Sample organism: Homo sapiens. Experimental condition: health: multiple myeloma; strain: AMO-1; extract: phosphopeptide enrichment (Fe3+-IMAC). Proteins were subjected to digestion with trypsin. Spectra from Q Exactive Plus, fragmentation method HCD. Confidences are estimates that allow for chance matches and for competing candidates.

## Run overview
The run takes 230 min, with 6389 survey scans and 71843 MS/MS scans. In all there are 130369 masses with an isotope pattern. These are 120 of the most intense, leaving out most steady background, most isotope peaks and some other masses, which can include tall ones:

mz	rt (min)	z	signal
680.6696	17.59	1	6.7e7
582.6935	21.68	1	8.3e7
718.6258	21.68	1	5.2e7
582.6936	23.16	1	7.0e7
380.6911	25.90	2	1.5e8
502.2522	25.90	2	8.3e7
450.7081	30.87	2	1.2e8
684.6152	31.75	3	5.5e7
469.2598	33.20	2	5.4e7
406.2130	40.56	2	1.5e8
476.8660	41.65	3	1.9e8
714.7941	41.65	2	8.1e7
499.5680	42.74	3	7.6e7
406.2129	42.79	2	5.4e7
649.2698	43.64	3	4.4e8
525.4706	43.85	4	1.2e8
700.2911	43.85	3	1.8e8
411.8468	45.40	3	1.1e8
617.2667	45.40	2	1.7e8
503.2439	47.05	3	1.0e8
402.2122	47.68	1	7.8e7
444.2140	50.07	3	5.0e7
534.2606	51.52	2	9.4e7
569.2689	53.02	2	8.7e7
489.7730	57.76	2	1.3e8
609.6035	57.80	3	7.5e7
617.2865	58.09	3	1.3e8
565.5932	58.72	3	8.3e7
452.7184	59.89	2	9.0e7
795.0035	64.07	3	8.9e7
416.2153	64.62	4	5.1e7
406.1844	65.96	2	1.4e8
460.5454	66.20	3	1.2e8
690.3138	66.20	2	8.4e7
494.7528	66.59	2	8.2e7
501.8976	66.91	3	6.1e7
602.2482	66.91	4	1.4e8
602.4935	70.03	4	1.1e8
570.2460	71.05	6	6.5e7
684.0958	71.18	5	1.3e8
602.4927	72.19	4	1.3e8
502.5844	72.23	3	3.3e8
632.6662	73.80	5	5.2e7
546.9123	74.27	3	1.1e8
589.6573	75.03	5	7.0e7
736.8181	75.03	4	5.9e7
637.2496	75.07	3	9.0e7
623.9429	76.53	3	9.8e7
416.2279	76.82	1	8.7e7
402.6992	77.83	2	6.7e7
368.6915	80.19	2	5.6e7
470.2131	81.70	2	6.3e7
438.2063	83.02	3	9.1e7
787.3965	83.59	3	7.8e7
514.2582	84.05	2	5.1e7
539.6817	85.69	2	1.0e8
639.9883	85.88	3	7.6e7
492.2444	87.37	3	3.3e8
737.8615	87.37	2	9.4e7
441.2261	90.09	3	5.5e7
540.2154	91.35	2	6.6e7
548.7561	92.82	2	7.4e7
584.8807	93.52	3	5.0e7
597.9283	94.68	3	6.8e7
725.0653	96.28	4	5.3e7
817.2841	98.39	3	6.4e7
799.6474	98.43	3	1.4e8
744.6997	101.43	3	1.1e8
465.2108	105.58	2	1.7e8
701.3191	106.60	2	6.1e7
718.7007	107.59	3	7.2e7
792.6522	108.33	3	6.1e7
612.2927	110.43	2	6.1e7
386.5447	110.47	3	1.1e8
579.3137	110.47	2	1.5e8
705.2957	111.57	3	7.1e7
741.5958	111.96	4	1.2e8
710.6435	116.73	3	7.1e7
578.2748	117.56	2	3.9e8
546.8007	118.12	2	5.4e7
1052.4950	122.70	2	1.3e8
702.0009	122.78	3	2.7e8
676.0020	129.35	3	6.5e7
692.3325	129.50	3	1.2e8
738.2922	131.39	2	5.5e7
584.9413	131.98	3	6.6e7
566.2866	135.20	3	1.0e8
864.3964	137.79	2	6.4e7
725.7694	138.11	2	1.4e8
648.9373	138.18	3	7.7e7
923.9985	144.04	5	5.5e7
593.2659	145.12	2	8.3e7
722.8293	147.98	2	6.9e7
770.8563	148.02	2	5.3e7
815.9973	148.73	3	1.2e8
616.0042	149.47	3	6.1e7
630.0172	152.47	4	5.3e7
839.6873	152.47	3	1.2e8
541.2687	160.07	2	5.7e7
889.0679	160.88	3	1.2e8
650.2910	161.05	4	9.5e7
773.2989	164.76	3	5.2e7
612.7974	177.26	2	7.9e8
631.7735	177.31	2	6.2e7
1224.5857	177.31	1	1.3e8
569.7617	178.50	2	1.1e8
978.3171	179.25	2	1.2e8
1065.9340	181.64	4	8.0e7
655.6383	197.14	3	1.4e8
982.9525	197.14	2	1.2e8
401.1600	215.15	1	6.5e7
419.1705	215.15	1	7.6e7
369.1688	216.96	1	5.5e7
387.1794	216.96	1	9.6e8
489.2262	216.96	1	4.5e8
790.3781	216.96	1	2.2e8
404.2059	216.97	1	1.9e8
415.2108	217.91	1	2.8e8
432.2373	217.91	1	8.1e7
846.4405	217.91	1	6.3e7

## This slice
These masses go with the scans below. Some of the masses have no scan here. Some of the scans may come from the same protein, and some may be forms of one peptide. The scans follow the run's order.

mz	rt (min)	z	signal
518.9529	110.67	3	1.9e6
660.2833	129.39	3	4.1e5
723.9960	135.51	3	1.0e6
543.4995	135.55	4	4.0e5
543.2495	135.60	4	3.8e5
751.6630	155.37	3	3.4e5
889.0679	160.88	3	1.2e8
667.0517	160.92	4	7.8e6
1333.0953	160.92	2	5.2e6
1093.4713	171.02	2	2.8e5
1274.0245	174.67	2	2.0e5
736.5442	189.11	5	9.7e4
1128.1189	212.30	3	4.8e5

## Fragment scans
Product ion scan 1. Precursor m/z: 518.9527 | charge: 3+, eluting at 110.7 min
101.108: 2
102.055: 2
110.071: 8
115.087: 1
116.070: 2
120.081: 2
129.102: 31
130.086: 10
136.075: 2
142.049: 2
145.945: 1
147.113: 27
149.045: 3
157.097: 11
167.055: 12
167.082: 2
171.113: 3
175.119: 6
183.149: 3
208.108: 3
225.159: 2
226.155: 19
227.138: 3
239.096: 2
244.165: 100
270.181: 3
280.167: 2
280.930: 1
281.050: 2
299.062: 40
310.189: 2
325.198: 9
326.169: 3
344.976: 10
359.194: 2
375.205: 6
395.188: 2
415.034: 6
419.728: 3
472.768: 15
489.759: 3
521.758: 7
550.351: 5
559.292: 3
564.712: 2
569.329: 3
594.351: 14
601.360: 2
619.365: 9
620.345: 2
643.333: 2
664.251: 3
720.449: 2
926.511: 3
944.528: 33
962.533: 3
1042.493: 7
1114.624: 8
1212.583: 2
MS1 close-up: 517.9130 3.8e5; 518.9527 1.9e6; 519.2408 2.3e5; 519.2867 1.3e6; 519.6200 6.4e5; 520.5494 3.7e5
First choice: VGLPARPKS(ph)PLDPK (prob. 99%)
From: ZZ-type zinc finger-containing protein 3 (ZZZ3, Q8IYH5)
Marked peaks: y2 = 244.165, a2 = 129.102, y1 = 147.113, y2-H2O = 226.155, y11-H3PO4^2 = 594.351, b2 = 157.097, y1-NH3 = 130.086, internal PAR = 325.198, internal GL = 171.113, y2-NH3 = 227.138, y5 = 569.329, internal PLD = 326.169, y9^2 = 559.292, b3 = 270.181, y3 = 359.194, y11^2 = 643.333, imm(K) = 101.108

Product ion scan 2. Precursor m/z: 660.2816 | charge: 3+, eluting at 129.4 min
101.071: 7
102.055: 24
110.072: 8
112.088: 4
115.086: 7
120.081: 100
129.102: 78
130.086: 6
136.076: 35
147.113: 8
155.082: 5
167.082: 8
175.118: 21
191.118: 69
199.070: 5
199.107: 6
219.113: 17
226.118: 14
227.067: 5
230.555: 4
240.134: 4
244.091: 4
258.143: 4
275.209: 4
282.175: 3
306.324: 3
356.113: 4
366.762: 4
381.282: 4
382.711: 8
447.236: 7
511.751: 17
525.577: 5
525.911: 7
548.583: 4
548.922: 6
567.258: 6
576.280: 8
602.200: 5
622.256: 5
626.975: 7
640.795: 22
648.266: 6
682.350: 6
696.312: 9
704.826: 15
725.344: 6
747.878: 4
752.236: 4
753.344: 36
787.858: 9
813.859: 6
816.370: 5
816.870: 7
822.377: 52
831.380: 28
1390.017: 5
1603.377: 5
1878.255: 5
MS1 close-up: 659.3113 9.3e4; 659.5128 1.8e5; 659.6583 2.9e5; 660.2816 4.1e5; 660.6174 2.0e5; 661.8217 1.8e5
First choice: AFSS(ph)PQEEEEAGFTGRR as its M+1 isotope (prob. 95%)
From: Elongin-A (ELOA, Q14241)
Marked peaks: imm(F) = 120.081, a2 = 191.118, y13^2 = 753.344, y15-H3PO4^2 = 831.380, imm(E) = 102.055, y11^2 = 640.795, y1 = 175.118, b2 = 219.113, y9^2 = 511.751, y12^2 = 704.826, internal PQ = 226.118, y14-H3PO4^2 = 787.858, y12-NH3^2 = 696.312, y7^2 = 382.711, y10^2 = 576.280, y8^2 = 447.236, imm(Q) = 101.071, imm(R-NH3) = 112.088

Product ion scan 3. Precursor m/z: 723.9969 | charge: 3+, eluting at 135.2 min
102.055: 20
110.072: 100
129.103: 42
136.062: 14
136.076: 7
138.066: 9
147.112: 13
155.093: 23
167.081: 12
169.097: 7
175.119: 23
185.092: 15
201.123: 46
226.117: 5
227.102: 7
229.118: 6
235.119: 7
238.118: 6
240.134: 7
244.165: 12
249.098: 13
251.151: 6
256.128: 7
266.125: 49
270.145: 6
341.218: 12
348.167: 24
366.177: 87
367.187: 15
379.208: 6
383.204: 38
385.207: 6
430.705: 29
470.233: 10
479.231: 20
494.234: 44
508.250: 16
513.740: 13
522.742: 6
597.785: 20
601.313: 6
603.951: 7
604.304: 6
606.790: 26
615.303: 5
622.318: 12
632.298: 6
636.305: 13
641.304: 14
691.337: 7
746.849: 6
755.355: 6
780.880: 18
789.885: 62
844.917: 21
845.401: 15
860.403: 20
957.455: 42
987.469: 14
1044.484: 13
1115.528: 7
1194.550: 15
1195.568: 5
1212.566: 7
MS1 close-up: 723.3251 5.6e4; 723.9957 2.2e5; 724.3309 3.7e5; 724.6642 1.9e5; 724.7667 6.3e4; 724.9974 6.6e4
First choice: DLHQPSLS(ph)PASPHSQGFER (prob. 95%)
From: Oxysterol-binding protein-related protein 8 (OSBPL8, Q9BZF1)
Marked peaks: imm(H) = 110.072, b3 = 366.177, y15-H3PO4^2 = 789.885, internal HQ = 266.125, a2 = 201.123, b4 = 494.234, y8 = 957.455, y7^2 = 430.705, y11^2 = 606.790, b3-H2O = 348.167, y1 = 175.119, imm(E) = 102.055, y8^2 = 479.231, y11-H2O^2 = 597.785, y7 = 860.403, y4 = 508.250, y11-H2O = 1194.550, internal PS = 185.092, y12-H3PO4^2 = 641.304, y5 = 636.305, y9 = 1044.484, y9-H2O^2 = 513.740, internal PS-H2O = 167.081, y10 = 1115.528, p-H3PO4^3 = 691.337, y11 = 1212.566, internal PA = 169.097, internal PH = 235.119, internal PAS = 256.128, internal PAS-H2O = 238.118, y9^2 = 522.742, b2 = 229.118, internal LH = 251.151, internal LHQ = 379.208, y3^2 = 226.117

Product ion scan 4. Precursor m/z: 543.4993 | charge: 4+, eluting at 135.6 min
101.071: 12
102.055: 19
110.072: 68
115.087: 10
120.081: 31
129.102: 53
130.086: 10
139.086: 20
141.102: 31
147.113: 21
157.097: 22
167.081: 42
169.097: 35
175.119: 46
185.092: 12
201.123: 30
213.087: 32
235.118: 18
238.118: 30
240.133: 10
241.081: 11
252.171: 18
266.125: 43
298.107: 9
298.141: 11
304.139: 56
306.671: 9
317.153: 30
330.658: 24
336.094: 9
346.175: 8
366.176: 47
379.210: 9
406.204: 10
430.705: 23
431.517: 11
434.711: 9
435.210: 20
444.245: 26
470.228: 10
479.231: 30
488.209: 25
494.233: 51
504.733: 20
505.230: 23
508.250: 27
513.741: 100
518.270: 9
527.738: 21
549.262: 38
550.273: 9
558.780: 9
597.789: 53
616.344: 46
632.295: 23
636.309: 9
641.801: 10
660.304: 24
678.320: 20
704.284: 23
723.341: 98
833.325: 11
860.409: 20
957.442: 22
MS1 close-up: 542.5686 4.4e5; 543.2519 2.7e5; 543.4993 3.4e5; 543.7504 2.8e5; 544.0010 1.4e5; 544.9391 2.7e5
First choice: DLHQPSLSPAS(ph)PHSQGFER as its M+1 isotope (prob. 99%)
From: Oxysterol-binding protein-related protein 8 (OSBPL8, Q9BZF1)
Marked peaks: y9-H3PO4^2 = 513.741, y6 = 723.341, imm(H) = 110.072, y11-H3PO4^2 = 597.789, b4 = 494.233, b3 = 366.176, y1 = 175.119, internal HQ = 266.125, internal PS-H2O = 167.081, y10-H3PO4^2 = 549.262, internal PA = 169.097, internal PA-CO = 141.102, imm(F) = 120.081, y8^2 = 479.231, a2 = 201.123, y4 = 508.250, b6-H2O = 660.304, b6-H2O^2 = 330.658, y7^2 = 430.705, internal PS-CO = 157.097, y8 = 957.442, y7 = 860.409, b6 = 678.320, imm(E) = 102.055, internal PH = 235.118, internal PS = 185.092, imm(Q) = 101.071, y11^3 = 431.517, y8-H2O^2 = 470.228, internal PAS(ph) = 336.094, internal LHQ = 379.210, y5 = 636.309

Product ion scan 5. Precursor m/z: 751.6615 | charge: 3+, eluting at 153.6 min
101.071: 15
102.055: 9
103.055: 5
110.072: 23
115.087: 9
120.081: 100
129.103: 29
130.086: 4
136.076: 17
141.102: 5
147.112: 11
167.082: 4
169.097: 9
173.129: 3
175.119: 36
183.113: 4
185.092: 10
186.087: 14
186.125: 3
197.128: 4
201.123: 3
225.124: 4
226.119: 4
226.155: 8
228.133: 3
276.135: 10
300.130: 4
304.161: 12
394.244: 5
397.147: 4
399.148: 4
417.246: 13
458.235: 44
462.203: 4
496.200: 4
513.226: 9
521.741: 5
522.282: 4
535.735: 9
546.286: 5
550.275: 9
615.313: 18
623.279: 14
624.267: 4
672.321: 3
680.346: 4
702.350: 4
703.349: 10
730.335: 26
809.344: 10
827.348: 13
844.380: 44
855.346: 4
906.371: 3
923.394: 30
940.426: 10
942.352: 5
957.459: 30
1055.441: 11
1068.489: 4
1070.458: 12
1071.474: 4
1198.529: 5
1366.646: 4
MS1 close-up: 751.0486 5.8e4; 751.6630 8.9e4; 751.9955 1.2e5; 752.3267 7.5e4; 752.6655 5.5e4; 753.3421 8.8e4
First choice: ANNLHSGDNFQLNDS(ph)EIER (prob. 99%)
From: Oxysterol-binding protein-related protein 8 (OSBPL8, Q9BZF1)
Marked peaks: imm(F) = 120.081, y7-H3PO4 = 844.380, y1 = 175.119, b9 = 923.394, y8-H3PO4 = 957.459, y6-H3PO4 = 730.335, imm(H) = 110.072, y5-H3PO4 = 615.313, imm(Q) = 101.071, b2 = 186.087, y3 = 417.246, b10 = 1070.458, y2 = 304.161, y8 = 1055.441, internal FQ = 276.135, b8 = 809.344, b5 = 550.275, b10^2 = 535.735, imm(E) = 102.055, b11 = 1198.529, y4 = 546.286, y7 = 942.352, b3 = 300.130, internal HSGD = 397.147, b9^2 = 462.203, b9-NH3 = 906.371, internal NL = 228.133

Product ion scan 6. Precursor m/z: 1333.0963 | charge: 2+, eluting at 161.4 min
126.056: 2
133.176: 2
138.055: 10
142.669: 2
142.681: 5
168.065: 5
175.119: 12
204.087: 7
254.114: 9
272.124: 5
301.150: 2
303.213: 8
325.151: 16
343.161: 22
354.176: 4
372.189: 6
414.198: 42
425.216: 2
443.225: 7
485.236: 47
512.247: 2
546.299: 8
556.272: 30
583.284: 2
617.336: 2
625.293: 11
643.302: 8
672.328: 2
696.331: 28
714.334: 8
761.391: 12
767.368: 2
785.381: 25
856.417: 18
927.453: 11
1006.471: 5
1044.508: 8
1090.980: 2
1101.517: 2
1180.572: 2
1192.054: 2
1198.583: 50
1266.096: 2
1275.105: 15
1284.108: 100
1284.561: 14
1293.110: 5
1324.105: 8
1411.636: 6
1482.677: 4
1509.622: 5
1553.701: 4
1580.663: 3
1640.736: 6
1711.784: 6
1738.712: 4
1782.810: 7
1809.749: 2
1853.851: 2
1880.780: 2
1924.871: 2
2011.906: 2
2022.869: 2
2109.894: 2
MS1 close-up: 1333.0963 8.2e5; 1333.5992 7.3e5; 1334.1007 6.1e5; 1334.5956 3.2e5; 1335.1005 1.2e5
First choice: (ac)-AASAAAASAAAASAASGS(ph)PGPGEGSAGGEKR (prob. 95%) or (ac)-AASAAAASAAAASAAS(ph)GSPGPGEGSAGGEKR (prob. 5%)
The fragments leave the site open.
From: Transcription intermediary factor 1-beta (TRIM28, Q13263)
Marked peaks, assuming the first: p-H3PO4^2 = 1284.108, y13 = 1198.583, b6 = 485.236, b5 = 414.198, b7 = 556.272, b9-H2O = 696.331, b10 = 785.381, b4 = 343.161, b11 = 856.417, b4-H2O = 325.151, y8 = 761.391, y1 = 175.119, b12 = 927.453, b8-H2O = 625.293, b3-H2O = 254.114, p-H2O^2 = 1324.105, y11 = 1044.508, y5 = 546.299, b9 = 714.334, b8 = 643.302, y2 = 303.213, y21-H3PO4 = 1782.810, internal GGEK = 372.189, y20-H3PO4 = 1711.784, y19-H3PO4 = 1640.736, y16-H3PO4 = 1411.636, y24-H3PO4^2 = 1006.471, y16 = 1509.622, b3 = 272.124, y19 = 1738.712, y17-H3PO4 = 1482.677, y18-H3PO4 = 1553.701, y17 = 1580.663, y25^2 = 1090.980, y12 = 1101.517, y13-H2O = 1180.572, y21 = 1880.780, b10-H2O = 767.368, y20 = 1809.749, y22-H3PO4 = 1853.851, y6 = 617.336, y29-H3PO4^2 = 1192.054, y24 = 2109.894, internal ASAA = 301.150, y24-H3PO4 = 2011.906, y23 = 2022.869

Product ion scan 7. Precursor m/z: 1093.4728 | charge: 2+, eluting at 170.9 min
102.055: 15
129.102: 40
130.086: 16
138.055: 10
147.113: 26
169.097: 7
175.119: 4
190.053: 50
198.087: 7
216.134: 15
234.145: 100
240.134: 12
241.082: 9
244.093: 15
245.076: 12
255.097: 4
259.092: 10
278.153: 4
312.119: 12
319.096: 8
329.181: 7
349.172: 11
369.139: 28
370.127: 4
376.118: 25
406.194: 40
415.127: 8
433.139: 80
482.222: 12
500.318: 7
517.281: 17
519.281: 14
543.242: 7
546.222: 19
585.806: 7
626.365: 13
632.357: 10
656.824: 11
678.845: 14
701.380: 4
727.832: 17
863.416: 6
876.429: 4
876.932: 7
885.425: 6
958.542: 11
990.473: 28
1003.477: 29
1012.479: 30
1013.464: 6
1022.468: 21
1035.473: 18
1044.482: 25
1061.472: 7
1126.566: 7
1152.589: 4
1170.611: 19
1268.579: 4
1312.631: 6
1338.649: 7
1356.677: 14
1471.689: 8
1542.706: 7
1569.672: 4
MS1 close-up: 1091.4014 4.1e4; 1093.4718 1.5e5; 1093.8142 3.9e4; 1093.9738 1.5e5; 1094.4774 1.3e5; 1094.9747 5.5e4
First choice: (ac)-M(ox)EGGLADGEPDRTS(ph)LLGDSK (prob. 75%) or (ac)-M(ox)EGGLADGEPDRT(ph)SLLGDSK (prob. 25%)
The fragments leave the site open.
From: Oxysterol-binding protein-related protein 8 (OSBPL8, Q9BZF1)
Marked peaks, assuming the first: y2 = 234.145, b4 = 433.139, b1 = 190.053, y4 = 406.194, y1-H2O = 129.102, b4-CH4SO = 369.139, y1 = 147.113, b3 = 376.118, p-H3PO4^2 = 1044.482, b5 = 546.222, y11-H3PO4 = 1170.611, y13^2 = 727.832, y1-NH3 = 130.086, internal EGG = 244.093, y2-H2O = 216.134, imm(E) = 102.055, y13-H3PO4 = 1356.677, y5 = 519.281, y13-H3PO4^2 = 678.845, b5-CH4SO = 482.222, b3-CH4SO = 312.119, y3 = 349.172, y6 = 632.357, b2 = 319.096, b4-H2O = 415.127, y14-H3PO4 = 1471.689, p-CH4SO^2 = 1061.472, y11-H3PO4^2 = 585.806, b2-CH4SO = 255.097, y11 = 1268.579, y14 = 1569.672, y7-H3PO4 = 701.380

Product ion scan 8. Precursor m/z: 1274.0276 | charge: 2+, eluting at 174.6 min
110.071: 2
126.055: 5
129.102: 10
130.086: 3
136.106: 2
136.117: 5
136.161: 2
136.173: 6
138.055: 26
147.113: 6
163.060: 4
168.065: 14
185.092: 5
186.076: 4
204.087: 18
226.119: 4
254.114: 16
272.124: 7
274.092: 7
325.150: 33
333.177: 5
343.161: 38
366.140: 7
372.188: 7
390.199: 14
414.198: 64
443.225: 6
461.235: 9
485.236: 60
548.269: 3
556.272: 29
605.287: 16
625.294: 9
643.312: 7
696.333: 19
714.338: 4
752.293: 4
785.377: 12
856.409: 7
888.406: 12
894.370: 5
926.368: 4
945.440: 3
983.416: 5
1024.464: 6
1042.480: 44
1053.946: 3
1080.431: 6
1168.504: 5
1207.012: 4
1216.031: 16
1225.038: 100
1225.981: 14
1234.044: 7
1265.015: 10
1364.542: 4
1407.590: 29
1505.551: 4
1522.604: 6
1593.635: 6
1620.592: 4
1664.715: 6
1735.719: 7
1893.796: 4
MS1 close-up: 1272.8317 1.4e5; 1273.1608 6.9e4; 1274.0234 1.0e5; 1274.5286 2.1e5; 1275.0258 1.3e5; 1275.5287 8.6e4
First choice: AASAAAAS(ph)AAAASAASGS(ph)PGPGEGSAGGEK (prob. 75%) or AASAAAAS(ph)AAAASAAS(ph)GSPGPGEGSAGGEK (prob. 10%)
The fragments leave the site open.
From: Transcription intermediary factor 1-beta (TRIM28, Q13263)
Marked peaks, assuming the first: p-H3PO4^2 = 1225.038, y12 = 1042.480, b18-H3PO4 = 1407.590, y7 = 605.287, y4 = 390.199, y10 = 888.406, y1-H2O = 129.102, p-H2O^2 = 1265.015, y5 = 461.235, b5 = 372.188, y12-H2O = 1024.464, b6 = 443.225, y1 = 147.113, b11 = 894.370, y3 = 333.177, b9 = 752.293, y6 = 548.269, y1-NH3 = 130.086

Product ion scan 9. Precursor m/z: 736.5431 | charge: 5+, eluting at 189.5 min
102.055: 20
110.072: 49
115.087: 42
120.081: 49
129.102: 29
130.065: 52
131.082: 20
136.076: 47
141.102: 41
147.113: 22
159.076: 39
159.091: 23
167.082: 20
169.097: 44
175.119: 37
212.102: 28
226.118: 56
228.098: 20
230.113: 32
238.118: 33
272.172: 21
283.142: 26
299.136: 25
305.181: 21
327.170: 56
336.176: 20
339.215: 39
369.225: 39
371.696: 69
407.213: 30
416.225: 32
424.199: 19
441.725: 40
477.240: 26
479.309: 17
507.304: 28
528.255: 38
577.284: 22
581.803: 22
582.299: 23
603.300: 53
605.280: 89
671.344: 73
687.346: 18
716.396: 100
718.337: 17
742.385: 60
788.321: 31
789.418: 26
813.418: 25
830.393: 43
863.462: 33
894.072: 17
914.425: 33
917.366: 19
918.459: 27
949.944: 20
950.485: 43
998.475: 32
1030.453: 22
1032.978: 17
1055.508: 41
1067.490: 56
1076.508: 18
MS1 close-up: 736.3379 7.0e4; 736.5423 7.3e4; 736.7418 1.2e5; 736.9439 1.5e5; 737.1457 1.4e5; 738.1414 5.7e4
First choice: RSTAPSAAAS(ph)ASASAAASSPAGGGAEALELLEHC(cam)GVC(cam)R (prob. 80%)
From: Transcription intermediary factor 1-beta (TRIM28, Q13263), if the peptide is right
Marked peaks: b7 = 671.344, b8^2 = 371.696, b8 = 742.385, internal PAG = 226.118, b7-H2O^2 = 327.170, imm(H) = 110.072, b10-H3PO4^2 = 441.725, y1 = 175.119, y17^2 = 914.425, internal SAA = 230.113, b4 = 416.225, y19^2 = 998.475, y6 = 788.321, b9^2 = 407.213, internal SAA-H2O = 212.102, b11-H3PO4^2 = 477.240, b9 = 813.418, b6-H2O = 582.299, y8 = 1030.453, y18^2 = 949.944, imm(E) = 102.055, b7^2 = 336.176, y7 = 917.366, y21-H2O^2 = 1076.508, y20-H2O^2 = 1032.978

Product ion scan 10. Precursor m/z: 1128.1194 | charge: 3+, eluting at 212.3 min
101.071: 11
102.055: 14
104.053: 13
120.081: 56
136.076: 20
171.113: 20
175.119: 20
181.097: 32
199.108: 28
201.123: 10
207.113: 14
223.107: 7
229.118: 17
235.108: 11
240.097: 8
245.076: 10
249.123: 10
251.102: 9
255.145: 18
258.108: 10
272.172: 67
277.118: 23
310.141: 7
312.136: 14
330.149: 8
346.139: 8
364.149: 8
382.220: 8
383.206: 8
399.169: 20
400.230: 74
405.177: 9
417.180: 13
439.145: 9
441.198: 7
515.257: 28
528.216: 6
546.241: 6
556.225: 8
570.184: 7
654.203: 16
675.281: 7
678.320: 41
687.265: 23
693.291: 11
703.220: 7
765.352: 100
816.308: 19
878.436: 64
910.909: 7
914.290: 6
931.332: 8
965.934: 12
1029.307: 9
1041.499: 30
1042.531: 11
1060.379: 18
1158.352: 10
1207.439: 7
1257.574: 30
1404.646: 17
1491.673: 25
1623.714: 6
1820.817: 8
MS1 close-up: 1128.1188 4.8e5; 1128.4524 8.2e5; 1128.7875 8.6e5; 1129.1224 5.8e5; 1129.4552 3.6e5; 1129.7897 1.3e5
First choice: VEET(ph)DMEDEFEQPTMSFESYLSYDQPR (prob. 99%)
From: Elongin-A (ELOA, Q14241)
Marked peaks: y6 = 765.352, y3 = 400.230, y2 = 272.172, y7 = 878.436, imm(F) = 120.081, y5 = 678.320, internal PT-H2O = 181.097, y10 = 1257.574, y8 = 1041.499, internal PT = 199.108, y4 = 515.257, y12 = 1491.673, internal EF = 277.118, b6-H3PO4 = 687.265, imm(Y) = 136.076, y1 = 175.119, internal PT-CO = 171.113, b7-H3PO4 = 816.308, y2-NH3 = 255.145, b9-H3PO4 = 1060.379, b2 = 229.118, y11 = 1404.646, b5 = 654.203, internal SF-CO = 207.113, internal PTM-H2O = 312.136, imm(E) = 102.055, internal PTMS = 417.180, imm(M) = 104.053, y16-H2O^2 = 965.934, internal SF = 235.108, internal PTMSFE = 693.291, imm(Q) = 101.071, internal ED = 245.076, internal EQ = 258.108, y4-H2O^2 = 249.123, a2 = 201.123, b9 = 1158.352, internal FEQ = 405.177, b8 = 1029.307, internal SY = 251.102, y3-NH3 = 383.206, internal SFE = 364.149, b8-H3PO4 = 931.332, internal SFE-H2O = 346.139, y3-H2O = 382.220, internal EQ-H2O = 240.097, internal PTM = 330.149, b5-H3PO4 = 556.225, y15 = 1820.817, y15^2 = 910.909, b10-H3PO4 = 1207.439, internal SY-CO = 223.107, b4-H3PO4 = 441.198, b7 = 914.290

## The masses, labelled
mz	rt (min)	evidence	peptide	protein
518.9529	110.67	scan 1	VGLPARPKS(ph)PLDPK	ZZZ3
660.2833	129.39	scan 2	AFSS(ph)PQEEEEAGFTGRR as its M+1 isotope	ELOA
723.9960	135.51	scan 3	DLHQPSLS(ph)PASPHSQGFER	OSBPL8
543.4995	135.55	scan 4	DLHQPSLSPAS(ph)PHSQGFER as its M+1 isotope	OSBPL8
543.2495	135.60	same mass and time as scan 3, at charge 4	DLHQPSLS(ph)PASPHSQGFER	OSBPL8
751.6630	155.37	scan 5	ANNLHSGDNFQLNDS(ph)EIER	OSBPL8
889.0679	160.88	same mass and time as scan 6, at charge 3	(ac)-AASAAAASAAAASAASGS(ph)PGPGEGSAGGEKR (site uncertain)	TRIM28
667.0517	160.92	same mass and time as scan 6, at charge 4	(ac)-AASAAAASAAAASAASGS(ph)PGPGEGSAGGEKR (site uncertain)	TRIM28
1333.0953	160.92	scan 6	(ac)-AASAAAASAAAASAASGS(ph)PGPGEGSAGGEKR (site uncertain)	TRIM28
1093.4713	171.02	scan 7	(ac)-M(ox)EGGLADGEPDRTS(ph)LLGDSK (site uncertain)	OSBPL8
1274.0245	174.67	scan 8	AASAAAAS(ph)AAAASAASGS(ph)PGPGEGSAGGEK (site uncertain)	TRIM28
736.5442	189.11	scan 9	RSTAPSAAAS(ph)ASASAAASSPAGGGAEALELLEHC(cam)GVC(cam)R (uncertain)	TRIM28, if the peptide is right
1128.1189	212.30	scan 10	VEET(ph)DMEDEFEQPTMSFESYLSYDQPR	ELOA

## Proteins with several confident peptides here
- Scans 2 and 10: 2 peptides of Elongin-A (ELOA, Q14241). These scans cover residues 391-417 and 513-529 of its 772 residues.
- Scans 3, 4, 5 and 7: 3 peptides of Oxysterol-binding protein-related protein 8 (OSBPL8, Q9BZF1). These scans cover residues 1-20, 58-76 and 300-318 of its 889 residues.
- Scans 6 and 8: 2 peptides of Transcription intermediary factor 1-beta (TRIM28, Q13263). These scans cover residues 2-32 of its 835 residues. Scan 9 may belong here too.